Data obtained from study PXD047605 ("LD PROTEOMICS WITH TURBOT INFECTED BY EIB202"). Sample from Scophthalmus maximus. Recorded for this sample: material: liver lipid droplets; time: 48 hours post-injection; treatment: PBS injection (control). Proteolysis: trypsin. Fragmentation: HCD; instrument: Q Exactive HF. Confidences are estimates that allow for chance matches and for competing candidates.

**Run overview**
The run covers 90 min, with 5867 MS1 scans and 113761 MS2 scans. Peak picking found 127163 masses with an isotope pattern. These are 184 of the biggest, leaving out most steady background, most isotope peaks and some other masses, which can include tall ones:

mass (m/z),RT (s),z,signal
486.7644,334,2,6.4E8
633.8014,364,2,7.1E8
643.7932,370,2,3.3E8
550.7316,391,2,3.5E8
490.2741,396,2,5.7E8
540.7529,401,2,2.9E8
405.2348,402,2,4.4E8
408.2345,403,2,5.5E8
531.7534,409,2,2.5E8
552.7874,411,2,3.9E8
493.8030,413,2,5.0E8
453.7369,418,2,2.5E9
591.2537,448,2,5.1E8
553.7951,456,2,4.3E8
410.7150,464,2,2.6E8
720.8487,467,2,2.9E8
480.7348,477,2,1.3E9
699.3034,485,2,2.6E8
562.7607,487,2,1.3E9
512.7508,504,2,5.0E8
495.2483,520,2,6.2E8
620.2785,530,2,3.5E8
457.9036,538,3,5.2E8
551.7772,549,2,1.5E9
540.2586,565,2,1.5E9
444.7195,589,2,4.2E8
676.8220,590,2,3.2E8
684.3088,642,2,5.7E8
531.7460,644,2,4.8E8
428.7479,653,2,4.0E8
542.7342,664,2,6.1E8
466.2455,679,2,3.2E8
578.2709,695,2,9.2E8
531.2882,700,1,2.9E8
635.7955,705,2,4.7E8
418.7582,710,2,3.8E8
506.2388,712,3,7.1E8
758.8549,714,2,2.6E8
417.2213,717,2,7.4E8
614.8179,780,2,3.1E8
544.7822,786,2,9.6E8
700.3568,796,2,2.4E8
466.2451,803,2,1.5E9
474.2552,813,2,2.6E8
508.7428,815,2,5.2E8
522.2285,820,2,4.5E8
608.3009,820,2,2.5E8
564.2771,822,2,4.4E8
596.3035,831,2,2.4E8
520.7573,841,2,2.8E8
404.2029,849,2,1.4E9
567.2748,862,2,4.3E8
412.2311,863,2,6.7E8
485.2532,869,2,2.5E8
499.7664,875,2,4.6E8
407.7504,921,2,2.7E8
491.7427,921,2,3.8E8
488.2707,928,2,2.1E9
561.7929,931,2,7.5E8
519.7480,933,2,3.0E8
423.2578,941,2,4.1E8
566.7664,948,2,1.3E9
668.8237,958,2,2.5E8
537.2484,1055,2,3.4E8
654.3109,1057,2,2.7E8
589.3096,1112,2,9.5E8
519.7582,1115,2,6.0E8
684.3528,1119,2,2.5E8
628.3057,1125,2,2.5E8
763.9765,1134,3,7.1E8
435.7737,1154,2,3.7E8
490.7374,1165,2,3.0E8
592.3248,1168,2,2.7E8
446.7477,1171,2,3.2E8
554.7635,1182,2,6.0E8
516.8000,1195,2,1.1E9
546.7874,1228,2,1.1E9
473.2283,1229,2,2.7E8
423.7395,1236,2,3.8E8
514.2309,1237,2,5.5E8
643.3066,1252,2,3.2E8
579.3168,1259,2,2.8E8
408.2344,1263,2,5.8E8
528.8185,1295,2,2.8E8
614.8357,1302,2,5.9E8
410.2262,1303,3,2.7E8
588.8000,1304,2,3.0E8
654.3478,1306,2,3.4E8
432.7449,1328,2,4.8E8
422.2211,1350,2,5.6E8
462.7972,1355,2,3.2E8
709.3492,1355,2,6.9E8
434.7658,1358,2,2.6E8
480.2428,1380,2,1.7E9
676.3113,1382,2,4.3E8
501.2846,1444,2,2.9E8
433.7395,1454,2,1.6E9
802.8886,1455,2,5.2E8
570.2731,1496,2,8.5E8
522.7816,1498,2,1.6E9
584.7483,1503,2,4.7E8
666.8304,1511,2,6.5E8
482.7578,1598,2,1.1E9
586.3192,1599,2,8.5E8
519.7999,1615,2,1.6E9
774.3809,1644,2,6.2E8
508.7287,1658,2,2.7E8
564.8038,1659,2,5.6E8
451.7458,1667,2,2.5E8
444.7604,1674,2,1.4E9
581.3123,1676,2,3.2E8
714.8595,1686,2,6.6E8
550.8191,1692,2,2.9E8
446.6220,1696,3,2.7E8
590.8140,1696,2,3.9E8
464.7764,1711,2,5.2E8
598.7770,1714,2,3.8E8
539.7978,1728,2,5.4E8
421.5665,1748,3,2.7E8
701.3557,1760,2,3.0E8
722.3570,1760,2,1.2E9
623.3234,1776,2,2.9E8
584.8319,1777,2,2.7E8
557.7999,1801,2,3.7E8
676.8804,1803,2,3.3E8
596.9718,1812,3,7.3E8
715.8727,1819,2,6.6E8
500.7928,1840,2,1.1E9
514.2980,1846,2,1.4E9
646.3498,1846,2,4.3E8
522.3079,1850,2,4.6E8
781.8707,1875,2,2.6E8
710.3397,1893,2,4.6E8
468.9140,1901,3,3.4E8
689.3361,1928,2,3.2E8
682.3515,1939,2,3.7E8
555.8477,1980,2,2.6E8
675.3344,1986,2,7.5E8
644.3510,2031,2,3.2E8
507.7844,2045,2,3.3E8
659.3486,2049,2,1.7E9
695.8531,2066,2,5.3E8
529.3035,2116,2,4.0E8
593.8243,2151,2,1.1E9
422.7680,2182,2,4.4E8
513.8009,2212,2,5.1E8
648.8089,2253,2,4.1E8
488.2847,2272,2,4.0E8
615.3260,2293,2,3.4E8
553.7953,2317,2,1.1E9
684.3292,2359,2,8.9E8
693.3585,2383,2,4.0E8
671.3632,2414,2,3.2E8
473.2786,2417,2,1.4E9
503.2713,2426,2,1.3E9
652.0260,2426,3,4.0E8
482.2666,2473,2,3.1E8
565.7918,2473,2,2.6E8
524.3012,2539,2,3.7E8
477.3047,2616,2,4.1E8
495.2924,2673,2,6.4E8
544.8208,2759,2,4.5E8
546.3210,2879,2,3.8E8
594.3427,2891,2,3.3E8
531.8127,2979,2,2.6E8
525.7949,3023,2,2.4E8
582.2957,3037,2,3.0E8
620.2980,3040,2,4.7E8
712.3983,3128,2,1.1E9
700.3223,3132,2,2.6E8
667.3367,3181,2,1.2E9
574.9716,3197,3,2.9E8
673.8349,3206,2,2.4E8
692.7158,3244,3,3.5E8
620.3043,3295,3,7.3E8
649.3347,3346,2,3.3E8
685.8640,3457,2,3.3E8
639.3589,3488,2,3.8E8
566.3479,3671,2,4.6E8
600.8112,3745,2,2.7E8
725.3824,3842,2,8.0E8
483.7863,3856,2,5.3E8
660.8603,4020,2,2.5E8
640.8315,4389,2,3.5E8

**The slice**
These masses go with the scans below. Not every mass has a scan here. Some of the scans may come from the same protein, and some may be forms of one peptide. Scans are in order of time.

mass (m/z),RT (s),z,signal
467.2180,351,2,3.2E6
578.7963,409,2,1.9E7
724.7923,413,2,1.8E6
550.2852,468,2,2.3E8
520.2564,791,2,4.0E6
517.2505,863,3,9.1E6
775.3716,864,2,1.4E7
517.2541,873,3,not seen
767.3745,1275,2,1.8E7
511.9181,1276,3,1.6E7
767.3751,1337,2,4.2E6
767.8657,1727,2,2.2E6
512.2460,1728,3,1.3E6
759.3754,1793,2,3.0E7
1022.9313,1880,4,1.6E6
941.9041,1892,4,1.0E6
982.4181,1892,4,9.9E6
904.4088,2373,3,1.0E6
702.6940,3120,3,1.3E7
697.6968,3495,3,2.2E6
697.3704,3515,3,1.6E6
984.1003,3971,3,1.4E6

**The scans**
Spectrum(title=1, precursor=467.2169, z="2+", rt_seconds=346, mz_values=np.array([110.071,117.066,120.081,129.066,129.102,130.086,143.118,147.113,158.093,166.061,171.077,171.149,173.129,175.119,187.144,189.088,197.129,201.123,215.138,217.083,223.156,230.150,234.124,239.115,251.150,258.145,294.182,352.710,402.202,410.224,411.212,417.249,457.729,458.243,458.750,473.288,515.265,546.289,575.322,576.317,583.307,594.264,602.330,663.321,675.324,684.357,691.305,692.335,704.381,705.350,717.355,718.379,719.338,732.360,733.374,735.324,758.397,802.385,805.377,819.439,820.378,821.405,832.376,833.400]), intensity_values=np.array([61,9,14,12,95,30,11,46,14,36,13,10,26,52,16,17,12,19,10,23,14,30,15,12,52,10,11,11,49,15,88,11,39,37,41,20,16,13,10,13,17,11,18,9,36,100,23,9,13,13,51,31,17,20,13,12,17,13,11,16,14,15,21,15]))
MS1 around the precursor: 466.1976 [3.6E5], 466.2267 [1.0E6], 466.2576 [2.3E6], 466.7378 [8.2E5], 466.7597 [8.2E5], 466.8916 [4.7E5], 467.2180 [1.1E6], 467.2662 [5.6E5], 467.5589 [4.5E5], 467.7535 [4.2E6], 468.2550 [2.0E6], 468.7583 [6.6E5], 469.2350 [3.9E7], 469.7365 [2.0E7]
Assignments:
m/z 175.119: y1 +R
m/z 473.288: y4 +AVQ
m/z 602.330: y5 +E
m/z 717.355: y6 +D
m/z 832.376: y7 +D
m/z 217.083: b2 +TD
m/z 158.093: y1-17
m/z 189.088: a2
Plausible peptides:
1. TDDEAVQR	90%
Protein: Endoplasmin (hsp90b1, A0A2U9BVA6)

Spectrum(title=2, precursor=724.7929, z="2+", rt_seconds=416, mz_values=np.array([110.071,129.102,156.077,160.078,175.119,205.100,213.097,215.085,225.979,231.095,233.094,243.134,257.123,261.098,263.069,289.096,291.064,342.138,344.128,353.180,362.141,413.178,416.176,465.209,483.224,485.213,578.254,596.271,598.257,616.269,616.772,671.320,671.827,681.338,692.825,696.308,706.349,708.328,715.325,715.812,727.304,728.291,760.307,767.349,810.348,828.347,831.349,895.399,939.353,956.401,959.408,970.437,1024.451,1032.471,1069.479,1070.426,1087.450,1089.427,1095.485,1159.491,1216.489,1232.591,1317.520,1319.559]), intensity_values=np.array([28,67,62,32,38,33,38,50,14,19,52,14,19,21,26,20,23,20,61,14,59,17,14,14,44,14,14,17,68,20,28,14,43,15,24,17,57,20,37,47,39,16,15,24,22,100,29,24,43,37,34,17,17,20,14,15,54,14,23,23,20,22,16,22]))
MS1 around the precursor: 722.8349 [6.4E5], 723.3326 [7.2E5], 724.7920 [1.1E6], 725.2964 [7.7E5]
Assignments:
m/z 156.077: y1 +H
m/z 213.097: y2 +G
m/z 342.138: y3 +E
m/z 413.178: y4 +A
m/z 598.257: y6 +GQ
m/z 727.304: y7 +E
m/z 828.347: y8 +T
m/z 956.401: y9 +Q
m/z 1087.450: y10 +M
m/z 1216.489: y11 +E
m/z 1317.520: y12 +T
m/z 233.094: b2 +MT
m/z 362.141: b3 +E
m/z 810.348: y8-18
m/z 1070.426: y10-17
m/z 215.085: b2-18
m/z 344.128: b3-18
m/z 1089.427: b10-18
m/z 205.100: a2
m/z 231.095: int TE
m/z 257.123: int GQA
m/z 416.176: int QTEG
m/z 110.071: immonium H
Plausible peptides:
1. MTEMQTEGQAEGH	99%
Protein: Endoplasmin (hsp90b1, A0A2U9BVA6)

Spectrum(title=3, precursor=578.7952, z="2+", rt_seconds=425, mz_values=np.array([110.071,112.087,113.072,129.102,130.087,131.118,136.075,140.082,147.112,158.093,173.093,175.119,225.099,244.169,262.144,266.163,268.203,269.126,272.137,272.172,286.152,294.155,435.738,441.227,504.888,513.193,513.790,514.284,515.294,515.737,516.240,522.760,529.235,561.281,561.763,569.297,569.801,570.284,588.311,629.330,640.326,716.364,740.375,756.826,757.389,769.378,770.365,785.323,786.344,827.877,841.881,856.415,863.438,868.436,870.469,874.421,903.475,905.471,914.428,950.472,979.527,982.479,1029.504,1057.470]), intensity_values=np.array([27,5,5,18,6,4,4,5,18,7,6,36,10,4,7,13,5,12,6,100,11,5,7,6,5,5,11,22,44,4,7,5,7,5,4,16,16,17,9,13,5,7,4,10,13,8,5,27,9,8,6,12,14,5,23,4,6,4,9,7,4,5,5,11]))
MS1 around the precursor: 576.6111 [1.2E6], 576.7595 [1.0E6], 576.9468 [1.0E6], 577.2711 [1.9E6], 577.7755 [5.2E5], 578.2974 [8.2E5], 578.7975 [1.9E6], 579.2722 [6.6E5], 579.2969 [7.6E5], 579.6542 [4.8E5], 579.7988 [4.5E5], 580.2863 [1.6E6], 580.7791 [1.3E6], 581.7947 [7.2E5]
Assignments:
m/z 175.119: y1 +R
m/z 588.311: y5
m/z 716.364: y6 +Q
m/z 863.438: y7 +F
m/z 294.155: b2 +H(+57.02)V
m/z 441.227: b3 +F
m/z 640.326: b5 +QA
m/z 769.378: b6 +E
m/z 868.436: b7 +V
m/z 982.479: b8 +N
m/z 158.093: y1-17
m/z 272.137: y2-17
m/z 266.163: a2
m/z 569.801: prec-18^2+
m/z 570.284: prec-17^2+
m/z 110.071: immonium H
m/z 112.087: immonium R-17
Plausible peptides:
1. H(+57.02)VFQAEVNR	35%
2. (+57.02)-HVFQAEVNR	30%
3. anything else	35%
These differ only in where the modification sits.
Protein: Endoplasmin (hsp90b1, A0A2U9BVA6), if the peptide is right

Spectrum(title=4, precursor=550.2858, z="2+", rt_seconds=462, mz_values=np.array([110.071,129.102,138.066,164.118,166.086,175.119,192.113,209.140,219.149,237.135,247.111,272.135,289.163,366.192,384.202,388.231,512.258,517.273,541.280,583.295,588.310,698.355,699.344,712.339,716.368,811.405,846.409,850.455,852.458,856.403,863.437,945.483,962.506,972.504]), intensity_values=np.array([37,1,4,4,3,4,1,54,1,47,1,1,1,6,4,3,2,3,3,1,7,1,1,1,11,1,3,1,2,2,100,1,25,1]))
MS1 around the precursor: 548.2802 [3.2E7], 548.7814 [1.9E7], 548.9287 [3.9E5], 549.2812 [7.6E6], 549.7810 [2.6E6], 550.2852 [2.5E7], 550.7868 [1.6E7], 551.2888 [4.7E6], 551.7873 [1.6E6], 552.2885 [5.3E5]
Assignments:
m/z 175.119: y1 +R
m/z 289.163: y2 +N
m/z 388.231: y3 +V
m/z 517.273: y4 +E
m/z 588.310: y5 +A
m/z 716.368: y6 +Q
m/z 863.437: y7 +F
m/z 962.506: y8 +V
m/z 237.135: b2 +HV
m/z 384.202: b3 +F
m/z 512.258: b4 +Q
m/z 583.295: b5 +A
m/z 712.339: b6 +E
m/z 811.405: b7 +V
m/z 272.135: y2-17
m/z 698.355: y6-18
m/z 699.344: y6-17
m/z 846.409: y7-17
m/z 945.483: y8-17
m/z 366.192: b3-18
m/z 209.140: a2
m/z 541.280: prec-18^2+
m/z 110.071: immonium H
Plausible peptides:
1. HVFQAEVNR	99%
Protein: Endoplasmin (hsp90b1, A0A2U9BVA6)

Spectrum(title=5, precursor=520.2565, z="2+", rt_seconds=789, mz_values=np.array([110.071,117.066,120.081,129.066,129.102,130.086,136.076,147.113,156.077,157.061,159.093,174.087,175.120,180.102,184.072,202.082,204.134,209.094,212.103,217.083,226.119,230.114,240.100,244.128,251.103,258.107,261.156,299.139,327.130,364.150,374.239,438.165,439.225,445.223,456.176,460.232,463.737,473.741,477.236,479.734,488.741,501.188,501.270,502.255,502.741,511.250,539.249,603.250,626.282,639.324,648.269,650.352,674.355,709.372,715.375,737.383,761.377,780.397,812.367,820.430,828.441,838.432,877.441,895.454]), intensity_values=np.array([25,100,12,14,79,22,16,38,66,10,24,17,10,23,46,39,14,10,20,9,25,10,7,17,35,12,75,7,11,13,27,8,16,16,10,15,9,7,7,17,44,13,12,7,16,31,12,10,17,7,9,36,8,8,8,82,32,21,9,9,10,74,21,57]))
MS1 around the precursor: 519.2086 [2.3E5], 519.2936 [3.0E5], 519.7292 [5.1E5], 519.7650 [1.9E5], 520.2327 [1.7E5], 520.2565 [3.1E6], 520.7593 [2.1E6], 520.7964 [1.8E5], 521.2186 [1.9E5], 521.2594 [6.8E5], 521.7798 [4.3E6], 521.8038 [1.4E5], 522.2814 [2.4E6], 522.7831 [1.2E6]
Assignments:
m/z 147.113: y1 +K
m/z 261.156: y2 +N
m/z 374.239: y3 +L
m/z 650.352: y5 +EF
m/z 737.383: y6 +S
m/z 838.432: y7 +T
m/z 895.454: y8 +G
m/z 202.082: b2 +(+57.02)-SG
m/z 129.102: y1-18
m/z 130.086: y1-17
m/z 244.128: y2-17
m/z 877.441: y8-18
m/z 439.225: y8-18^2+
m/z 184.072: b2-18
m/z 648.269: b6-18
m/z 117.066: a1
m/z 174.087: a2
m/z 511.250: prec-18^2+
m/z 217.083: int SE
m/z 364.150: int SEF
m/z 477.236: int SEFL
m/z 120.081: immonium F
Plausible peptides:
1. (+57.02)-SGTSEFLNK	85%
2. anything else	15%
Protein: Endoplasmin (hsp90b1, A0A2U9BVA6)

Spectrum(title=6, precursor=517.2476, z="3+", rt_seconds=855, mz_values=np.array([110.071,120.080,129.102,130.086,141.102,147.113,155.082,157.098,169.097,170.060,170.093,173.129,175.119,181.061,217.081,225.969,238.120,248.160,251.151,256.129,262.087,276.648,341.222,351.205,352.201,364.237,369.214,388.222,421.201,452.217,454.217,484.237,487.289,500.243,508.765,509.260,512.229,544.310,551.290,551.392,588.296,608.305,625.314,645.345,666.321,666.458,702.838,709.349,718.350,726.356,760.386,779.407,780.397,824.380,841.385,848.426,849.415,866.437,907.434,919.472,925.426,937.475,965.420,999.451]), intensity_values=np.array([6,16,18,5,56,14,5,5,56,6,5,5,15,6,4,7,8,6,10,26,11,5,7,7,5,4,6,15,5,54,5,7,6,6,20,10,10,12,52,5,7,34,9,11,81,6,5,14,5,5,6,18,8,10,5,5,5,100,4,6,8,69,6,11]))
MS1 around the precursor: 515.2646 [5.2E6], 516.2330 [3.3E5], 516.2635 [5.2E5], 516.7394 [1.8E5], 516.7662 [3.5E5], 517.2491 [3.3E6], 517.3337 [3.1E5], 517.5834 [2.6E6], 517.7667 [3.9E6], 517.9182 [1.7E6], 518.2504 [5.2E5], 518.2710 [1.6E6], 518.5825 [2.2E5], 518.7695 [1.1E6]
Assignments:
m/z 147.113: y1 +K
m/z 248.160: y2 +T
m/z 452.217: y4 +GM(+15.99)
m/z 551.290: y5 +V
m/z 608.305: y6 +G
m/z 709.349: y7 +T
m/z 824.380: y8 +D
m/z 925.426: y9 +T
m/z 588.296: y11^2+ +HI
m/z 718.350: y13^2+ +M(+15.99)L
m/z 262.087: b2 +NM(+15.99)
m/z 512.229: b4 +LH
m/z 625.314: b5 +I
m/z 726.356: b6 +T
m/z 841.385: b7 +D
m/z 421.201: b7^2+
m/z 999.451: b9 +TG
m/z 129.102: y1-18
m/z 130.086: y1-17
m/z 388.222: y4-64
m/z 487.289: y5-64
m/z 544.310: y6-64
m/z 760.386: y8-64
m/z 907.434: y9-18
m/z 454.217: y9-18^2+
m/z 484.237: a4
m/z 364.237: int LHI
m/z 110.071: immonium H
Plausible peptides:
1. NM(+15.99)LHITDTGVGM(+15.99)TK	99%
Protein: Endoplasmin (hsp90b1, A0A2U9BVA6)

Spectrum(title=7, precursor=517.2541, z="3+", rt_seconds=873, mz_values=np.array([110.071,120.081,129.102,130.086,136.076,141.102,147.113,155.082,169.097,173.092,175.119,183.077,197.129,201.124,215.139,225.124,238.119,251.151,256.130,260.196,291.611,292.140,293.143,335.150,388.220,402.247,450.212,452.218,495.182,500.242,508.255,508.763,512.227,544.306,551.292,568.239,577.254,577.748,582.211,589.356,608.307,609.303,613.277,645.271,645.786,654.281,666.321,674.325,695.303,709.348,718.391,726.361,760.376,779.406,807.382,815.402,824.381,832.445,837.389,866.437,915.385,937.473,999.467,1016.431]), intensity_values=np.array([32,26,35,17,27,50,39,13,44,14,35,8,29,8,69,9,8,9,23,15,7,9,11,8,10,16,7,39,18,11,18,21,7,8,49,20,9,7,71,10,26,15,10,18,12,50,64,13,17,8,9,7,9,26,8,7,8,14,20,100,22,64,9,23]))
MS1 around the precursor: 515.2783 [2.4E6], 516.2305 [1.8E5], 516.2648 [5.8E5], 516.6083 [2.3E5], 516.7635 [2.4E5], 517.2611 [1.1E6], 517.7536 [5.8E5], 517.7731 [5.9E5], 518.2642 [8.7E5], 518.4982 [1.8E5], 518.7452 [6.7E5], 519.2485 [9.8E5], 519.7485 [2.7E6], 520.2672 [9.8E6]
The same precursor as scan 6 and at about the same time. The peaks in common include that scan's b6, b9, y1, y4, y5, y6, y7 and y8.
Assignments:
m/z 147.113: y1 +K
m/z 452.218: y4 +GM(+15.99)T
m/z 551.292: y5 +V
m/z 608.307: y6 +G
m/z 709.348: y7 +T
m/z 824.381: y8 +D
m/z 512.227: b4
m/z 726.361: b6 +IT
m/z 999.467: b9 +DTG
m/z 129.102: y1-18
m/z 130.086: y1-17
m/z 388.220: y4-64
m/z 544.306: y6-64
m/z 110.071: immonium H
Plausible peptides:
1. NM(+15.99)LHITDTGVGM(+15.99)TK	90%
Protein: Endoplasmin (hsp90b1, A0A2U9BVA6)
Probably co-isolated: ELPGHTGYLSC(+57.02)C(+57.02)R/3 at m/z 517.23, with y1 175.119, y2 335.150, y3 495.182, y4 582.211, y7 915.385, y8 1016.431

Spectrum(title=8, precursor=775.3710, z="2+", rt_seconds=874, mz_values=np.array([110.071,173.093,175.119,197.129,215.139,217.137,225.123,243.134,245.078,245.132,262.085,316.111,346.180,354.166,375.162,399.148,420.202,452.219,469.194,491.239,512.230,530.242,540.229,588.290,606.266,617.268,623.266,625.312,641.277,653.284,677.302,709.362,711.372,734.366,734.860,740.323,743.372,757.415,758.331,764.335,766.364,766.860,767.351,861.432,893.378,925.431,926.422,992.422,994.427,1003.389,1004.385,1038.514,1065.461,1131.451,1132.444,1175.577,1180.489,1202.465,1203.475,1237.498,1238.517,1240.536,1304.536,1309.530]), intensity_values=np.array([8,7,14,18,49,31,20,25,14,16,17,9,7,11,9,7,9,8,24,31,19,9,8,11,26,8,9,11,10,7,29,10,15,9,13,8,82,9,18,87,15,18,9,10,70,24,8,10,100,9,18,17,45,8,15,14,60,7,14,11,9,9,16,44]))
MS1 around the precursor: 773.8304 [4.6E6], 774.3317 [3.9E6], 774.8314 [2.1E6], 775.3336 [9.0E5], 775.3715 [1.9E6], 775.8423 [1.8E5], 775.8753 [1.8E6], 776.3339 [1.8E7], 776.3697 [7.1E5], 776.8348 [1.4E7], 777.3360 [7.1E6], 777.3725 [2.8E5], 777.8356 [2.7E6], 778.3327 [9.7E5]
The same neutral mass as scan 6, at another charge and at about the same time. Recurring here: scan 6's b2, b4, b5, y4, y7, y9 and y11^2+.
Assignments:
m/z 452.219: y4
m/z 709.362: y7 +TGV
m/z 925.431: y9 +TD
m/z 1038.514: y10 +I
m/z 1175.577: y11 +H
m/z 588.290: y11^2+
m/z 262.085: b2 +NM(+15.99)
m/z 512.230: b4 +LH
m/z 625.312: b5 +I
m/z 346.180: y7-18^2+
m/z 861.432: y9-64
m/z 743.372: prec-64^2+
m/z 766.364: prec-18^2+
m/z 766.860: prec-17^2+
m/z 110.071: immonium H
Plausible peptides:
1. NM(+15.99)LHITDTGVGM(+15.99)TK	90%
Protein: Endoplasmin (hsp90b1, A0A2U9BVA6)
Probably co-isolated: ELEDATESADAMNR/2 at m/z 776.33, with y1 175.119, b2 243.134, y3 420.202, y4 491.239, y5 606.266, y6 677.302, y7 764.335, y8 893.378, y9 994.427, y10 1065.461, y11 1180.489, y12 1309.530

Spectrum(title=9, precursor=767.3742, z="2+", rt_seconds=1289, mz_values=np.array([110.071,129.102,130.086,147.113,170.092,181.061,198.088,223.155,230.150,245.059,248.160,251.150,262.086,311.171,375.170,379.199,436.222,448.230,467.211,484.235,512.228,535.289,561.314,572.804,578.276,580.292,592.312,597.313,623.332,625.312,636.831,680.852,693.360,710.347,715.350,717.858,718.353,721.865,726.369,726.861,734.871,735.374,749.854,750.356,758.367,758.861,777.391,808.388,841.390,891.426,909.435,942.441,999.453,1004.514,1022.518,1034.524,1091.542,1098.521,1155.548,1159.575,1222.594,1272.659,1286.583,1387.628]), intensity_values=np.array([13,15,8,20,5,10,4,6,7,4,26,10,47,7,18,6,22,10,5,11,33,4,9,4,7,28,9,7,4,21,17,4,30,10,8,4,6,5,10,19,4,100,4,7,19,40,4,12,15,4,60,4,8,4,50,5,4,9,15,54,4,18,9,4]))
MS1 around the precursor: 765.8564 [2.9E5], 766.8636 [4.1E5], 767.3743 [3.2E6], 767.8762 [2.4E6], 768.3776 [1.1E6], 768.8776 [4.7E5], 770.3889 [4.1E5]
Compared with scan 6, the neutral mass is about 15.99 Da lighter. Shared peaks include that scan's b2, b4, b5, b6, b7, b9, y1 and y2. Moved by the same mass: that scan's y4 to 436.222, y5 to 535.289, y6 to 592.312, y7 to 693.360, y8 to 808.388.
Assignments:
m/z 147.113: y1 +K
m/z 248.160: y2 +T
m/z 379.199: y3 +M
m/z 436.222: y4 +G
m/z 535.289: y5 +V
m/z 592.312: y6 +G
m/z 693.360: y7 +T
m/z 808.388: y8 +D
m/z 909.435: y9 +T
m/z 1022.518: y10 +I
m/z 1159.575: y11 +H
m/z 580.292: y11^2+
m/z 1272.659: y12 +L
m/z 636.831: y12^2+
m/z 710.347: y13^2+ +M(+15.99)
m/z 262.086: b2 +NM(+15.99)
m/z 375.170: b3 +L
m/z 512.228: b4 +H
m/z 625.312: b5 +I
m/z 726.369: b6 +T
m/z 841.390: b7 +D
m/z 942.441: b8 +T
m/z 999.453: b9 +G
m/z 1098.521: b10 +V
m/z 1155.548: b11 +G
m/z 578.276: b11^2+
m/z 1286.583: b12 +M
m/z 1387.628: b13 +T
m/z 129.102: y1-18
m/z 130.086: y1-17
m/z 230.150: y2-18
m/z 891.426: y9-18
m/z 1004.514: y10-18
m/z 198.088: b2-64
m/z 245.059: b2-17
m/z 311.171: b3-64
m/z 448.230: b4-64
m/z 561.314: b5-64
m/z 777.391: b7-64
m/z 1034.524: b10-64
m/z 1091.542: b11-64
m/z 1222.594: b12-64
m/z 484.235: a4
m/z 597.313: a5
m/z 735.374: prec-64^2+
m/z 758.367: prec-18^2+
m/z 758.861: prec-17^2+
m/z 223.155: int LH-28
m/z 251.150: int LH
m/z 110.071: immonium H
Plausible peptides:
1. NM(+15.99)LHITDTGVGMTK	99%
Protein: Endoplasmin (hsp90b1, A0A2U9BVA6)

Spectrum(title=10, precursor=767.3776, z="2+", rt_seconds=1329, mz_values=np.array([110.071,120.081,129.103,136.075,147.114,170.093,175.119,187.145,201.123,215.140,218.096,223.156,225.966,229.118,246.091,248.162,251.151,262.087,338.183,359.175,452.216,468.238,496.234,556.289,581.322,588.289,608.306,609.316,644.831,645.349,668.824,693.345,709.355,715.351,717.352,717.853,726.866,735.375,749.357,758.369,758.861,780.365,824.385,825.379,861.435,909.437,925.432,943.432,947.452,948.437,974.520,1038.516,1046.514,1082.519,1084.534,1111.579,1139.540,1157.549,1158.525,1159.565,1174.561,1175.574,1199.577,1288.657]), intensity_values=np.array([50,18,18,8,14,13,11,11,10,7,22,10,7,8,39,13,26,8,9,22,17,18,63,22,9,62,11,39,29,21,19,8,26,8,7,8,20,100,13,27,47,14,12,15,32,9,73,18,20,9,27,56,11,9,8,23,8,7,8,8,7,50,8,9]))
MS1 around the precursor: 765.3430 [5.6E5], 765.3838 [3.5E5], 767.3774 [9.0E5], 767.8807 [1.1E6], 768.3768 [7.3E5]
Compared with scan 6, the neutral mass is about 15.98 Da lighter. Shared peaks include scan 6's y1, y2, y4, y6, y7, y8, y9 and y11^2+.
Assignments:
m/z 147.114: y1 +K
m/z 248.162: y2 +T
m/z 452.216: y4 +GM(+15.99)
m/z 608.306: y6 +GV
m/z 709.355: y7 +T
m/z 824.385: y8 +D
m/z 925.432: y9 +T
m/z 1038.516: y10 +I
m/z 1175.574: y11 +H
m/z 588.289: y11^2+
m/z 1288.657: y12 +L
m/z 644.831: y12^2+
m/z 246.091: b2 +NM
m/z 359.175: b3 +L
m/z 496.234: b4 +H
m/z 609.316: b5 +I
m/z 1082.519: b10
m/z 1139.540: b11 +G
m/z 129.103: y1-18
m/z 861.435: y9-64
m/z 974.520: y10-64
m/z 1111.579: y11-64
m/z 1157.549: y11-18
m/z 556.289: y11-64^2+
m/z 693.345: b6-17
m/z 218.096: a2
m/z 468.238: a4
m/z 581.322: a5
m/z 735.375: prec-64^2+
m/z 758.369: prec-18^2+
m/z 758.861: prec-17^2+
m/z 187.145: int IT-28
m/z 215.140: int IT
m/z 223.156: int LH-28
m/z 251.151: int LH
m/z 110.071: immonium H
Plausible peptides:
1. NMLHITDTGVGM(+15.99)TK	99%
Protein: Endoplasmin (hsp90b1, A0A2U9BVA6)

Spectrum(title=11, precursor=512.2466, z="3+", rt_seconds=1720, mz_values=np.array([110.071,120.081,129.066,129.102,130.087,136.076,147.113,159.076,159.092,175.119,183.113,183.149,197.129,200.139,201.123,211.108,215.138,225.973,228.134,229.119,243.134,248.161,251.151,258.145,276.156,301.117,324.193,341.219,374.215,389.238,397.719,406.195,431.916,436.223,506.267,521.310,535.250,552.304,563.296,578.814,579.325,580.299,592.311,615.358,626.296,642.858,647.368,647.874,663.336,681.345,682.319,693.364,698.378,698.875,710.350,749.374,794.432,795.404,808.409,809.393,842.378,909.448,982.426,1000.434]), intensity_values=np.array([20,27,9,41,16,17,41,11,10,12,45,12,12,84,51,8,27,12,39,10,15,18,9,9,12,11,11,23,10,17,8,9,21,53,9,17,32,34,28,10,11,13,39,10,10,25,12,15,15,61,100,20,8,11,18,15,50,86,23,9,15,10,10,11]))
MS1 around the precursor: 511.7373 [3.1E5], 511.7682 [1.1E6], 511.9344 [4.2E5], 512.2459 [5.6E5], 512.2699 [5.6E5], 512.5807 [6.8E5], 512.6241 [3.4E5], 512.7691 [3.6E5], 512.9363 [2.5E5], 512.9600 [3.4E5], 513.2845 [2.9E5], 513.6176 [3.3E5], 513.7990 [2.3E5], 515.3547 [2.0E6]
Against scan 9, the neutral mass is about 0.98 Da heavier. The peaks in common include scan 9's y1, y2, y4, y6, y7, y9, y11^2+ and y13^2+. Moved by the same mass: that scan's b5 to 626.296, b7 to 842.378, b9 to 1000.434.
Assignments:
m/z 147.113: y1 +K
m/z 248.161: y2 +T
m/z 436.223: y4 +GM
m/z 592.311: y6 +GV
m/z 693.364: y7 +T
m/z 909.448: y9 +TD
m/z 580.299: y11^2+ +HI
m/z 710.350: y13^2+ +M(+15.99)L
m/z 626.296: b5
m/z 842.378: b7 +TD
m/z 1000.434: b9 +TG
m/z 129.102: y1-18
m/z 130.087: y1-17
m/z 982.426: b9-18
m/z 258.145: int TGV
m/z 110.071: immonium H
Plausible peptides:
1. N(+0.98)M(+15.99)LHITDTGVGMTK	98%
Protein: Endoplasmin (hsp90b1, A0A2U9BVA6)

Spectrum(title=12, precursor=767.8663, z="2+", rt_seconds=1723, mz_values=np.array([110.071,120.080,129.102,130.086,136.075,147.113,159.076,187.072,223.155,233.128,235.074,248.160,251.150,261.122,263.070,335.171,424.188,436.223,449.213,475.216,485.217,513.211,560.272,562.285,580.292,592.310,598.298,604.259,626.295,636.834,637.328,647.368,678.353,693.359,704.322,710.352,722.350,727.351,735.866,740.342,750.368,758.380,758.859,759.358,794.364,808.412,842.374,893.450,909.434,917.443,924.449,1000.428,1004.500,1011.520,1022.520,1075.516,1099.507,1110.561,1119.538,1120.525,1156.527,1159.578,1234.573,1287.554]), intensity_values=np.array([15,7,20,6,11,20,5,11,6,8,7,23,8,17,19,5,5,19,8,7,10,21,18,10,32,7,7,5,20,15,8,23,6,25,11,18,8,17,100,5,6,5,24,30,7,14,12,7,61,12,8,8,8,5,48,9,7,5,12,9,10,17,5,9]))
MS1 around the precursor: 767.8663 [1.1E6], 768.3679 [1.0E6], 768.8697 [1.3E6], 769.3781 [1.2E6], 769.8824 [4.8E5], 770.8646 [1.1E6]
Same neutral mass as scan 11, in a different charge state and at about the same time. Recurring here: scan 11's y1, y2, y4, y6, y7, y9, y11^2+ and y13^2+.
Assignments:
m/z 147.113: y1 +K
m/z 248.160: y2 +T
m/z 436.223: y4 +GM
m/z 592.310: y6 +GV
m/z 693.359: y7 +T
m/z 909.434: y9 +TD
m/z 1022.520: y10 +I
m/z 1159.578: y11 +H
m/z 580.292: y11^2+
m/z 636.834: y12^2+ +L
m/z 710.352: y13^2+ +M(+15.99)
m/z 263.070: b2 +N(+0.98)M(+15.99)
m/z 513.211: b4 +LH
m/z 626.295: b5 +I
m/z 727.351: b6 +T
m/z 842.374: b7 +D
m/z 1099.507: b10 +TGV
m/z 1156.527: b11 +G
m/z 129.102: y1-18
m/z 130.086: y1-17
m/z 1004.500: y10-18
m/z 678.353: y13-64^2+
m/z 449.213: b4-64
m/z 235.074: a2
m/z 485.217: a4
m/z 598.298: a5
m/z 735.866: prec-64^2+
m/z 758.859: prec-18^2+
m/z 759.358: prec-17^2+
m/z 159.076: int TG
m/z 223.155: int LH-28
m/z 251.150: int LH
m/z 110.071: immonium H
Plausible peptides:
1. N(+0.98)M(+15.99)LHITDTGVGMTK	99%
Protein: Endoplasmin (hsp90b1, A0A2U9BVA6)

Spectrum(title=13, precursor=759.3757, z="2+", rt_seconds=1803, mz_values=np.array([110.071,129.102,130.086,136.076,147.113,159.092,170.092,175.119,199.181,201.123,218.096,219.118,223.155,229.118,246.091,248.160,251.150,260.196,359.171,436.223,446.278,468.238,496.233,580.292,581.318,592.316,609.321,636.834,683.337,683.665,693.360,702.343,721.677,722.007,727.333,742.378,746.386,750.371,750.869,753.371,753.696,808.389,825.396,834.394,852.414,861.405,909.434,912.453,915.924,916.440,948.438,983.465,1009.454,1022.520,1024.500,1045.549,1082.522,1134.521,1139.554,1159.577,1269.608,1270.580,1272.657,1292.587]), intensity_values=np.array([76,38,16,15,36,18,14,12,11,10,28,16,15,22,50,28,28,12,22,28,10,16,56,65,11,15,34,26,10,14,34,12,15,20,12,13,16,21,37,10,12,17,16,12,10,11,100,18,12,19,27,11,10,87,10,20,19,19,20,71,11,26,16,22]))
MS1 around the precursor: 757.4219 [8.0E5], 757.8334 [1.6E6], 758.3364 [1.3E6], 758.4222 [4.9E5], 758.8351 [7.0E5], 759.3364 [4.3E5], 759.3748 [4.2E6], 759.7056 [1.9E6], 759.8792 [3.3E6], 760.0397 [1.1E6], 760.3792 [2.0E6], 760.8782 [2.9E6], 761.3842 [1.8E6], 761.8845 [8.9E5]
Against scan 9, the neutral mass is about 16.00 Da lighter. The peaks in common include that scan's y7, y8, y9, y10, y11, y11^2+, y12 and y12^2+. Moved by the same mass: scan 9's b2 to 246.091, b3 to 359.171, b4 to 496.233, b5 to 609.321, b7 to 825.396.
Assignments:
m/z 147.113: y1 +K
m/z 248.160: y2 +T
m/z 436.223: y4 +GM
m/z 592.316: y6 +GV
m/z 693.360: y7 +T
m/z 808.389: y8 +D
m/z 909.434: y9 +T
m/z 1022.520: y10 +I
m/z 1159.577: y11 +H
m/z 580.292: y11^2+
m/z 1272.657: y12 +L
m/z 636.834: y12^2+
m/z 702.343: y13^2+ +M
m/z 246.091: b2 +NM
m/z 359.171: b3 +L
m/z 496.233: b4 +H
m/z 609.321: b5 +I
m/z 825.396: b7 +TD
m/z 983.465: b9 +TG
m/z 1082.522: b10 +V
m/z 1139.554: b11 +G
m/z 1270.580: b12 +M
m/z 129.102: y1-18
m/z 130.086: y1-17
m/z 218.096: a2
m/z 468.238: a4
m/z 750.371: prec-18^2+
m/z 750.869: prec-17^2+
m/z 223.155: int LH-28
m/z 251.150: int LH
m/z 110.071: immonium H
Plausible peptides:
1. NMLHITDTGVGMTK	99%
Protein: Endoplasmin (hsp90b1, A0A2U9BVA6)

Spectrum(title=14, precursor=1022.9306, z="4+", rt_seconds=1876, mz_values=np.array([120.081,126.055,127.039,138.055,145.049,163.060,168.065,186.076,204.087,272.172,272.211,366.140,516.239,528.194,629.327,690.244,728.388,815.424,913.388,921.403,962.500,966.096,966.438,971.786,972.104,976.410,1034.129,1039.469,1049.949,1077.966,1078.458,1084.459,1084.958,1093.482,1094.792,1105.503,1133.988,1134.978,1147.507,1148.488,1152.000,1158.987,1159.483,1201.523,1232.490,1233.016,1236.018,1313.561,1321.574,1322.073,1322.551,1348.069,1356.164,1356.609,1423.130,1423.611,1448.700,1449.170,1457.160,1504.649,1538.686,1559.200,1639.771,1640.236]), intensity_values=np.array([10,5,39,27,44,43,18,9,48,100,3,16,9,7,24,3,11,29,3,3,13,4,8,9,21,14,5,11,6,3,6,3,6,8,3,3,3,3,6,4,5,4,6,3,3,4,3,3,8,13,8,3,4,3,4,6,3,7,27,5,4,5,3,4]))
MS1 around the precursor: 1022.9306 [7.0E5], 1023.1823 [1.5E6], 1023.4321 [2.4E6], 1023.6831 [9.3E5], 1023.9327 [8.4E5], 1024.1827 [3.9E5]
Assignments:
m/z 272.172: y2 +PR
m/z 516.239: y4 +ED
m/z 629.327: y5 +I
m/z 728.388: y6 +V
m/z 815.424: y7 +S
m/z 962.500: y8 +F
m/z 138.055: ox HexNAc fragment
m/z 168.065: ox HexNAc-2H2O
m/z 186.076: ox HexNAc-H2O
m/z 204.087: ox HexNAc
m/z 366.140: ox HexHexNAc
m/z 528.194: ox Hex2HexNAc
m/z 971.786: Y1^3+
m/z 1039.469: Y2^3+
m/z 1093.482: Y3^3+
m/z 1147.507: Y4^3+
m/z 1201.523: Y5^3+
m/z 1457.160: Y1^2+
m/z 120.081: immonium F
Plausible peptides:
1. HNN(+1378.48)GTQHIWESDSNQFSVIEDPR	90%
Protein: Endoplasmin (hsp90b1, A0A2U9BVA6)

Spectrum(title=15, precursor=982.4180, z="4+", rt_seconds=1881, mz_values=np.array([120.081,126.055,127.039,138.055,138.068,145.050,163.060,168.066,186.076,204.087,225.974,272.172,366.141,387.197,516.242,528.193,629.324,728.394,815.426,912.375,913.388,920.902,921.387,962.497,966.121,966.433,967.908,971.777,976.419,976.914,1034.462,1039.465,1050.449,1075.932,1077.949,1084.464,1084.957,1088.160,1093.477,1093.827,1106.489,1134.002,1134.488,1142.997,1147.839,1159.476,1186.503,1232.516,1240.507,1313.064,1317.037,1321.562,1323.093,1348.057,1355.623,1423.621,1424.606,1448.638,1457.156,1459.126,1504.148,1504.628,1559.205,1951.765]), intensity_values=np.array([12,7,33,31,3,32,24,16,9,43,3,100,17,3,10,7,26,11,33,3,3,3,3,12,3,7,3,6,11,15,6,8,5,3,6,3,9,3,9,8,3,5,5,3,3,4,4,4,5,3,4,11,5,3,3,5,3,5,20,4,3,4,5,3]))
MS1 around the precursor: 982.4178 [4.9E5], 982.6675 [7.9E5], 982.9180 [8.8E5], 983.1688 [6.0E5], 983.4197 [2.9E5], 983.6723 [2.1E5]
Assignments:
m/z 272.172: y2 +PR
m/z 387.197: y3 +D
m/z 516.242: y4 +E
m/z 629.324: y5 +I
m/z 728.394: y6 +V
m/z 815.426: y7 +S
m/z 962.497: y8 +F
m/z 138.055: ox HexNAc fragment
m/z 168.066: ox HexNAc-2H2O
m/z 186.076: ox HexNAc-H2O
m/z 204.087: ox HexNAc
m/z 366.141: ox HexHexNAc
m/z 528.193: ox Hex2HexNAc
m/z 971.777: Y1^3+
m/z 1039.465: Y2^3+
m/z 1093.477: Y3^3+
m/z 1355.623: Y0^2+
m/z 1457.156: Y1^2+
m/z 120.081: immonium F
Plausible peptides:
1. HNN(+1216.42)GTQHIWESDSNQFSVIEDPR	90%
Protein: Endoplasmin (hsp90b1, A0A2U9BVA6)

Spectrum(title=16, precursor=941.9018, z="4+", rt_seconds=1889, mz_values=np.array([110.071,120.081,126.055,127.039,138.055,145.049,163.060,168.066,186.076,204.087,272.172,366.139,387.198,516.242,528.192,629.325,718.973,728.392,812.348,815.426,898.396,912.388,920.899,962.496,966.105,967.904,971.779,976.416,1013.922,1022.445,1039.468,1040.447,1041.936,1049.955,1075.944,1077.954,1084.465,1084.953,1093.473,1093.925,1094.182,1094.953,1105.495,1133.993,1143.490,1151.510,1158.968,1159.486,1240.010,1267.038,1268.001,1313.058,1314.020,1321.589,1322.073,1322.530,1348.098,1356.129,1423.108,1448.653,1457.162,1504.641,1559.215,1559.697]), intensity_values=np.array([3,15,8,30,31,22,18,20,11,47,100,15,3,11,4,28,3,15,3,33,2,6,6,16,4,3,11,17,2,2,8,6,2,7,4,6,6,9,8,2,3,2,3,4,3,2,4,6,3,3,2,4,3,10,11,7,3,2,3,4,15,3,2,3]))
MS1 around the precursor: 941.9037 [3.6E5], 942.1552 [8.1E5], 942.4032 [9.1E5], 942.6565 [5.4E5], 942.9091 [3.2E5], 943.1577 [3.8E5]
Assignments:
m/z 272.172: y2 +PR
m/z 387.198: y3 +D
m/z 516.242: y4 +E
m/z 629.325: y5 +I
m/z 728.392: y6 +V
m/z 815.426: y7 +S
m/z 962.496: y8 +F
m/z 138.055: ox HexNAc fragment
m/z 168.066: ox HexNAc-2H2O
m/z 186.076: ox HexNAc-H2O
m/z 204.087: ox HexNAc
m/z 366.139: ox HexHexNAc
m/z 528.192: ox Hex2HexNAc
m/z 971.779: Y1^3+
m/z 1039.468: Y2^3+
m/z 1457.162: Y1^2+
m/z 110.071: immonium H
m/z 120.081: immonium F
Plausible peptides:
1. HNN(+1054.37)GTQHIWESDSNQFSVIEDPR	90%
Protein: Endoplasmin (hsp90b1, A0A2U9BVA6)

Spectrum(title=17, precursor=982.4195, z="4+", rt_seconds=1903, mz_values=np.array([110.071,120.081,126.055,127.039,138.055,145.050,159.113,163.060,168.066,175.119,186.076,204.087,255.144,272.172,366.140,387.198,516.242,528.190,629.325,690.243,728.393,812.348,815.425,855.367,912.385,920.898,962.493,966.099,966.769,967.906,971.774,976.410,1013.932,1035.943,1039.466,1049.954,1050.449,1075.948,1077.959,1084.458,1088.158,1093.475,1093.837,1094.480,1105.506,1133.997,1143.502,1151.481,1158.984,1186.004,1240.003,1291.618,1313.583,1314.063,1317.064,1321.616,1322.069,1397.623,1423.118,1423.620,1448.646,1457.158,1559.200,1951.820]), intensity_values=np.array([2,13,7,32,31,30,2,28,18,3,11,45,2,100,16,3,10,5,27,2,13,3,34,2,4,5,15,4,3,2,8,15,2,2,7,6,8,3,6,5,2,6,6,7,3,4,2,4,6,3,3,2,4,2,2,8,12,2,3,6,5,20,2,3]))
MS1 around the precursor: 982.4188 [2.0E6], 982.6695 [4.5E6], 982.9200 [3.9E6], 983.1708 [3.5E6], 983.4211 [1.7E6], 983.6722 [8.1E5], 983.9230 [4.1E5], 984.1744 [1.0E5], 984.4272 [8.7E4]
Assignments:
m/z 175.119: y1 +R
m/z 272.172: y2 +P
m/z 387.198: y3 +D
m/z 516.242: y4 +E
m/z 629.325: y5 +I
m/z 728.393: y6 +V
m/z 815.425: y7 +S
m/z 962.493: y8 +F
m/z 1291.618: y11 +SNQ
m/z 255.144: y2-17
m/z 138.055: ox HexNAc fragment
m/z 168.066: ox HexNAc-2H2O
m/z 186.076: ox HexNAc-H2O
m/z 204.087: ox HexNAc
m/z 366.140: ox HexHexNAc
m/z 528.190: ox Hex2HexNAc
m/z 971.774: Y1^3+
m/z 1039.466: Y2^3+
m/z 1093.475: Y3^3+
m/z 1457.158: Y1^2+
m/z 110.071: immonium H
m/z 120.081: immonium F
Plausible peptides:
1. HNN(+1216.42)GTQHIWESDSNQFSVIEDPR	90%
Protein: Endoplasmin (hsp90b1, A0A2U9BVA6)

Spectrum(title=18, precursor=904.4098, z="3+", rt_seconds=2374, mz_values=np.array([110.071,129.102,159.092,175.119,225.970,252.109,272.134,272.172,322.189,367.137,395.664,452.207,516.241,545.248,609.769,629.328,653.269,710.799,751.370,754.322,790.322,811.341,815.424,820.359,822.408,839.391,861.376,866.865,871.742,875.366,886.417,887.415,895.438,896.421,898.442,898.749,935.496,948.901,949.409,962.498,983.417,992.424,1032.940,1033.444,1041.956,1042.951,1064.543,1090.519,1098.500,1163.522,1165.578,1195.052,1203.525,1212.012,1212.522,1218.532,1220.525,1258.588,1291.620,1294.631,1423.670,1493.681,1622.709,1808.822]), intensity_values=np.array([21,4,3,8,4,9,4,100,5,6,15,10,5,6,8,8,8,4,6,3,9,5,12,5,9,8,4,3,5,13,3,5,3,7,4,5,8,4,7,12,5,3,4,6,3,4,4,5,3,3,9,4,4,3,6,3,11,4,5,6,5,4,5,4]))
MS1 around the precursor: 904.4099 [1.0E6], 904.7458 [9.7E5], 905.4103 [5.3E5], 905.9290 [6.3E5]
Assignments:
m/z 175.119: y1 +R
m/z 272.172: y2 +P
m/z 516.241: y4 +ED
m/z 629.328: y5 +I
m/z 815.424: y7 +SV
m/z 962.498: y8 +F
m/z 1291.620: y11 +SNQ
m/z 1493.681: y13 +SD
m/z 1622.709: y14 +E
m/z 1808.822: y15 +W
m/z 252.109: b2 +HN
m/z 367.137: b3 +N(+0.98)
m/z 653.269: b6 +GTQ
m/z 790.322: b7 +H
m/z 395.664: b7^2+
m/z 452.207: b8^2+ +I
m/z 545.248: b9^2+ +W
m/z 1218.532: b10 +E
m/z 609.769: b10^2+
m/z 710.799: b12^2+ +SD
m/z 754.322: b13^2+ +S
m/z 811.341: b14^2+ +N
m/z 875.366: b15^2+ +Q
m/z 948.901: b16^2+ +F
m/z 992.424: b17^2+ +S
m/z 1041.956: b18^2+ +V
m/z 1098.500: b19^2+ +I
m/z 1220.525: b21^2+ +ED
m/z 866.865: b15-17^2+
m/z 983.417: b17-18^2+
m/z 1032.940: b18-18^2+
m/z 1033.444: b18-17^2+
m/z 1212.012: b21-17^2+
m/z 110.071: immonium H
m/z 159.092: immonium W
m/z 949.409: b16^2+ 13C
m/z 1212.522: b21-17^2+ 13C
Plausible peptides:
1. HNN(+0.98)GTQHIWESDSNQFSVIEDPR	98%
Protein: Endoplasmin (hsp90b1, A0A2U9BVA6)

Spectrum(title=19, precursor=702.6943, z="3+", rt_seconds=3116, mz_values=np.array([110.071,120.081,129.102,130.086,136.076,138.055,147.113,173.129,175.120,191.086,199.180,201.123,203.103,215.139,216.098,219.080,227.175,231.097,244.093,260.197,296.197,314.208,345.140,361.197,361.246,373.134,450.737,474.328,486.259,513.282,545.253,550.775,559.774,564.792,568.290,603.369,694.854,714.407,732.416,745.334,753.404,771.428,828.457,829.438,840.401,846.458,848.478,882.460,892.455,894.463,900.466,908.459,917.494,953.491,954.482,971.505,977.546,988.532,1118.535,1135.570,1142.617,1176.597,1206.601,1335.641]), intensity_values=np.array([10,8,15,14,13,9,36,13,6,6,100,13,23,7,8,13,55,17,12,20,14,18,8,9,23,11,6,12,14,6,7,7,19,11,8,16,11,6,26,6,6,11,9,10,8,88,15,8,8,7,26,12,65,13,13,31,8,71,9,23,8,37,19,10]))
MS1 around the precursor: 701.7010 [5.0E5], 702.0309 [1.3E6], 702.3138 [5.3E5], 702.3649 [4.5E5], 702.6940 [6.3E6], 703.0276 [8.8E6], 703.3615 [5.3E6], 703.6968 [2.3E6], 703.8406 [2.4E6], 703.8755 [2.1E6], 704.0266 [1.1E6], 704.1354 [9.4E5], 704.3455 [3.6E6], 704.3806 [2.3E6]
Assignments:
m/z 147.113: y1 +K
m/z 260.197: y2 +I
m/z 361.246: y3 +T
m/z 474.328: y4 +L
m/z 603.369: y5 +E
m/z 732.416: y6 +E
m/z 846.458: y7 +N
m/z 917.494: y8 +A
m/z 988.532: y9 +A
m/z 1135.570: y10 +M(+15.99)
m/z 568.290: y10^2+
m/z 1206.601: y11 +A
m/z 1335.641: y12 +E
m/z 840.401: y15^2+ +TNE
m/z 227.175: b2 +LL
m/z 314.208: b3 +S
m/z 771.428: b7
m/z 900.466: b8 +E
m/z 971.505: b9 +A
m/z 1118.535: b10 +M(+15.99)
m/z 129.102: y1-18
m/z 130.086: y1-17
m/z 714.407: y6-18
m/z 828.457: y7-18
m/z 829.438: y7-17
m/z 450.737: y8-17^2+
m/z 486.259: y9-17^2+
m/z 559.774: y10-17^2+
m/z 296.197: b3-18
m/z 753.404: b7-18
m/z 882.460: b8-18
m/z 953.491: b9-18
m/z 954.482: b9-17
m/z 199.180: a2
m/z 173.129: int LS-28
m/z 191.086: int AM(+15.99)-28
m/z 201.123: int LS
m/z 215.139: int LT
m/z 216.098: int TN
m/z 219.080: int AM(+15.99)
m/z 244.093: int NE
m/z 345.140: int TNE
m/z 373.134: int NEE
Plausible peptides:
1. LLSLTNEEAM(+15.99)AANEELTIK	99%
Protein: Endoplasmin (hsp90b1, A0A2U9BVA6)

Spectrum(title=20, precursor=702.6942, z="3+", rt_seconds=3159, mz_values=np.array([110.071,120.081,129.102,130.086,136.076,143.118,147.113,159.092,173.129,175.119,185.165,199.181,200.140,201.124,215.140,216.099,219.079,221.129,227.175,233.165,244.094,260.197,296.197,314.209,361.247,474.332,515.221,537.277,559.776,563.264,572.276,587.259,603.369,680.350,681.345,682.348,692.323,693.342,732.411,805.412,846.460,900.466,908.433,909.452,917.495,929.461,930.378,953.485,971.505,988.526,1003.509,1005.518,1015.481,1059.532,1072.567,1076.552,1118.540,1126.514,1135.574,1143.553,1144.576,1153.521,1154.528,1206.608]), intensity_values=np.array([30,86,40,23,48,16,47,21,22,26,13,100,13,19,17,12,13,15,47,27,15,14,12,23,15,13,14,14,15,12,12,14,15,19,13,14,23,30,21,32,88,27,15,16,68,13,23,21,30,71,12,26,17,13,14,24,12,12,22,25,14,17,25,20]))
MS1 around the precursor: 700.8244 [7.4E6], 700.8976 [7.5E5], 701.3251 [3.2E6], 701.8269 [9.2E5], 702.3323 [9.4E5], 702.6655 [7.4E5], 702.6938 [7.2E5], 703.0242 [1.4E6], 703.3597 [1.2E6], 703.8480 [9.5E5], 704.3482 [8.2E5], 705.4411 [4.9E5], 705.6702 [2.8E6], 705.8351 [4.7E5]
The same precursor as scan 19. The peaks in common include that scan's y4, y5, y6, y7, y8, y9, y10 and y11.
Assignments:
m/z 147.113: y1 +K
m/z 260.197: y2 +I
m/z 361.247: y3 +T
m/z 474.332: y4 +L
m/z 603.369: y5 +E
m/z 732.411: y6 +E
m/z 846.460: y7 +N
m/z 917.495: y8 +A
m/z 988.526: y9 +A
m/z 1135.574: y10 +M(+15.99)
m/z 1206.608: y11 +A
m/z 227.175: b2 +LL
m/z 314.209: b3 +S
m/z 900.466: b8
m/z 971.505: b9 +A
m/z 1118.540: b10 +M(+15.99)
m/z 129.102: y1-18
m/z 130.086: y1-17
m/z 559.776: y10-17^2+
m/z 296.197: b3-18
m/z 953.485: b9-18
m/z 199.181: a2
m/z 173.129: int LS-28
m/z 201.124: int LS
m/z 215.140: int LT
m/z 216.099: int TN
m/z 219.079: int AM(+15.99)
m/z 244.094: int NE
Plausible peptides:
1. LLSLTNEEAM(+15.99)AANEELTIK	99%
Protein: Endoplasmin (hsp90b1, A0A2U9BVA6)

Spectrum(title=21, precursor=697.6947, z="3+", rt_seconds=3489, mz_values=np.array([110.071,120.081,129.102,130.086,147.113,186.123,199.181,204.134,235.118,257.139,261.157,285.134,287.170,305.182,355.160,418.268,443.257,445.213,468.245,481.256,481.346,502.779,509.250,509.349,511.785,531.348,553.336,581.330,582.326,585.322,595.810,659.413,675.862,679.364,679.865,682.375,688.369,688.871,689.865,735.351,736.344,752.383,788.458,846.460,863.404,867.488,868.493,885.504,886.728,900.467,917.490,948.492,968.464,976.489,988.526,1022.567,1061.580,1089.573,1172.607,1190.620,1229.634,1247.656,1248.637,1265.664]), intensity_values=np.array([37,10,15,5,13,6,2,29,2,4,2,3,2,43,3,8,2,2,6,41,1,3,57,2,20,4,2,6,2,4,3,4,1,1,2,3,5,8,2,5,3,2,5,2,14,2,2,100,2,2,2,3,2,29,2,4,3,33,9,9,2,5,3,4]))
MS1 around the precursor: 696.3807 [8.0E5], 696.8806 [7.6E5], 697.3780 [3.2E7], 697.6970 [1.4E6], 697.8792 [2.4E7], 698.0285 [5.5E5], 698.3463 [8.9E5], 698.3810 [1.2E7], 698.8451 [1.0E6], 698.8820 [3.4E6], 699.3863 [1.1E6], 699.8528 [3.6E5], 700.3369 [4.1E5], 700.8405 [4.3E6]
Assignments:
m/z 147.113: y1 +K
m/z 846.460: y7
m/z 917.490: y8 +A
m/z 988.526: y9 +A
m/z 1190.620: y11 +AM
m/z 595.810: y11^2+
m/z 900.467: b8
m/z 129.102: y1-18
m/z 130.086: y1-17
m/z 1172.607: y11-18
m/z 199.181: a2
Plausible peptides:
1. LLSLTNEEAMAANEELTIK as its M+1 isotope	65%
2. anything else	35%
Protein: Endoplasmin (hsp90b1, A0A2U9BVA6), if the peptide is right

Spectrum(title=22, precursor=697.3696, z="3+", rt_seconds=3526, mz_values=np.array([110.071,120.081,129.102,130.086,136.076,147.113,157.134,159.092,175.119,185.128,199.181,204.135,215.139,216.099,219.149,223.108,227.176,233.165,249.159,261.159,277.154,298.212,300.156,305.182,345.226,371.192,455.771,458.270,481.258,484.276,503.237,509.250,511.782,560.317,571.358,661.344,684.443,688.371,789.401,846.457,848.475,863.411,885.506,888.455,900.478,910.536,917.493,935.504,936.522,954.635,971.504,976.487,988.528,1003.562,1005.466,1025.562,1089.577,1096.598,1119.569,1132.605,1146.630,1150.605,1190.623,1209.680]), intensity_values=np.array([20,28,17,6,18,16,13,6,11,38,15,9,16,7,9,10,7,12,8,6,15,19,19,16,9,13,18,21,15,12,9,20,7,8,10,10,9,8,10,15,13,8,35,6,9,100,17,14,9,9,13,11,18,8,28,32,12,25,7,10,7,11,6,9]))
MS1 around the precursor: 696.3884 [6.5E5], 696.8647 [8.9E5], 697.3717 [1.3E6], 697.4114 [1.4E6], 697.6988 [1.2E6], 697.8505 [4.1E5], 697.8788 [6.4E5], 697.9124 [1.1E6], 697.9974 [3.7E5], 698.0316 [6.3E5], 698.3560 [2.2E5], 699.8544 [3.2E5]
Compared with scan 20, the neutral mass is about 15.97 Da lighter. Recurring here: scan 20's b2, b9, y1, y7, y8 and y9.
Assignments:
m/z 147.113: y1 +K
m/z 846.457: y7
m/z 917.493: y8 +A
m/z 988.528: y9 +A
m/z 1119.569: y10 +M
m/z 227.176: b2 +LL
m/z 971.504: b9
m/z 129.102: y1-18
m/z 130.086: y1-17
m/z 199.181: a2
Plausible peptides:
1. LLSLTNEEAMAANEELTIK	90%
Protein: Endoplasmin (hsp90b1, A0A2U9BVA6)

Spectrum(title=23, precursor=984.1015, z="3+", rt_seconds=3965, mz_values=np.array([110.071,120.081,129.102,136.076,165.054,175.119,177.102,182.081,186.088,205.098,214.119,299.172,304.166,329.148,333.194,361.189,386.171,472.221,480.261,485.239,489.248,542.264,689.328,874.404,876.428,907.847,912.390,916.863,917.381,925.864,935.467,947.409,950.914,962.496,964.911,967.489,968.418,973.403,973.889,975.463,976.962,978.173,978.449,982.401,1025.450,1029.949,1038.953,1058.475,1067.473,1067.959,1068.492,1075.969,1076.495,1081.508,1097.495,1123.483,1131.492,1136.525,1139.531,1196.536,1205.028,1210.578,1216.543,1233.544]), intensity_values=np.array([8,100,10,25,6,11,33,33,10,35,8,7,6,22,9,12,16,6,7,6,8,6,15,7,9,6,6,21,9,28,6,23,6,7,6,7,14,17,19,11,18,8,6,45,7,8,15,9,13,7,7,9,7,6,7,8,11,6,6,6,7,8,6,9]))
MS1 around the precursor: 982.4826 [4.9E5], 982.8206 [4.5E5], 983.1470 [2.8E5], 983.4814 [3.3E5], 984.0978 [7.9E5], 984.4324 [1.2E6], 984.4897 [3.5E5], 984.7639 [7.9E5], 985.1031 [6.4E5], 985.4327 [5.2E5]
Assignments:
m/z 182.081: y1 +Y
m/z 329.148: y2 +F
m/z 386.171: y3 +G
m/z 485.239: y4 +V
m/z 542.264: y5 +G
m/z 689.328: y6 +F
m/z 874.404: y8 +GQ
m/z 925.864: b17^2+
m/z 982.401: b18^2+ +L
m/z 1038.953: b19^2+ +I
m/z 1067.473: b20^2+ +G
m/z 1131.492: b21^2+ +Q
m/z 1205.028: b22^2+ +F
m/z 1233.544: b23^2+ +G
m/z 916.863: b17-18^2+
m/z 973.403: b18-18^2+
m/z 973.889: b18-17^2+
m/z 1029.949: b19-18^2+
m/z 177.102: int FG-28
m/z 186.088: int GQ
m/z 205.098: int FG
m/z 214.119: int GVG
m/z 299.172: int IGQ
m/z 304.166: int FGV
m/z 361.189: int FGVG
m/z 110.071: immonium H
m/z 120.081: immonium F
m/z 136.076: immonium Y
Plausible peptides:
1. M(+15.99)TEMQTEGQAEGHSTSELIGQFGVGFY	55%
2. MTEM(+15.99)QTEGQAEGHSTSELIGQFGVGFY	35%
These differ only in where the modification sits.
Protein: Endoplasmin (hsp90b1, A0A2U9BVA6)

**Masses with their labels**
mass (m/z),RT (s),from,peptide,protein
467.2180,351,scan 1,TDDEAVQR,hsp90b1
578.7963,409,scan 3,H(+57.02)VFQAEVNR (only a guess),"hsp90b1, if the peptide is right"
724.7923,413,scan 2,MTEMQTEGQAEGH,hsp90b1
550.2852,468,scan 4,HVFQAEVNR,hsp90b1
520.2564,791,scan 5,(+57.02)-SGTSEFLNK,hsp90b1
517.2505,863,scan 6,NM(+15.99)LHITDTGVGM(+15.99)TK,hsp90b1
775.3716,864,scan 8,NM(+15.99)LHITDTGVGM(+15.99)TK,hsp90b1
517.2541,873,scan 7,NM(+15.99)LHITDTGVGM(+15.99)TK,hsp90b1
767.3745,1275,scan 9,NM(+15.99)LHITDTGVGMTK,hsp90b1
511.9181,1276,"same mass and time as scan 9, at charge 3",NM(+15.99)LHITDTGVGMTK,hsp90b1
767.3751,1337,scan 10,NMLHITDTGVGM(+15.99)TK,hsp90b1
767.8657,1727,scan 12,N(+0.98)M(+15.99)LHITDTGVGMTK,hsp90b1
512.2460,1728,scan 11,N(+0.98)M(+15.99)LHITDTGVGMTK,hsp90b1
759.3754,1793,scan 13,NMLHITDTGVGMTK,hsp90b1
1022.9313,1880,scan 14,HNN(+1378.48)GTQHIWESDSNQFSVIEDPR,hsp90b1
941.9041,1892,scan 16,HNN(+1054.37)GTQHIWESDSNQFSVIEDPR,hsp90b1
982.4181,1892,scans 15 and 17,HNN(+1216.42)GTQHIWESDSNQFSVIEDPR,hsp90b1
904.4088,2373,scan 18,HNN(+0.98)GTQHIWESDSNQFSVIEDPR,hsp90b1
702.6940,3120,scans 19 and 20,LLSLTNEEAM(+15.99)AANEELTIK,hsp90b1
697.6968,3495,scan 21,LLSLTNEEAMAANEELTIK as its M+1 isotope (uncertain),"hsp90b1, if the peptide is right"
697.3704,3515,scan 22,LLSLTNEEAMAANEELTIK,hsp90b1
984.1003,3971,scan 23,M(+15.99)TEMQTEGQAEGHSTSELIGQFGVGFY (site uncertain),hsp90b1

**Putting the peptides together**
- Scans 1, 2, 4, 5, 6, 7, 8, 9, 10, 11, 12, 13, 14, 15, 16, 17, 18, 19, 20, 22 and 23: 8 peptides of Endoplasmin (hsp90b1, A0A2U9BVA6). These scans cover residues 119-126, 151-159, 192-210, 218-231, 244-279 and 294-316 of its 884 residues. Scans 3 and 21 may belong here too.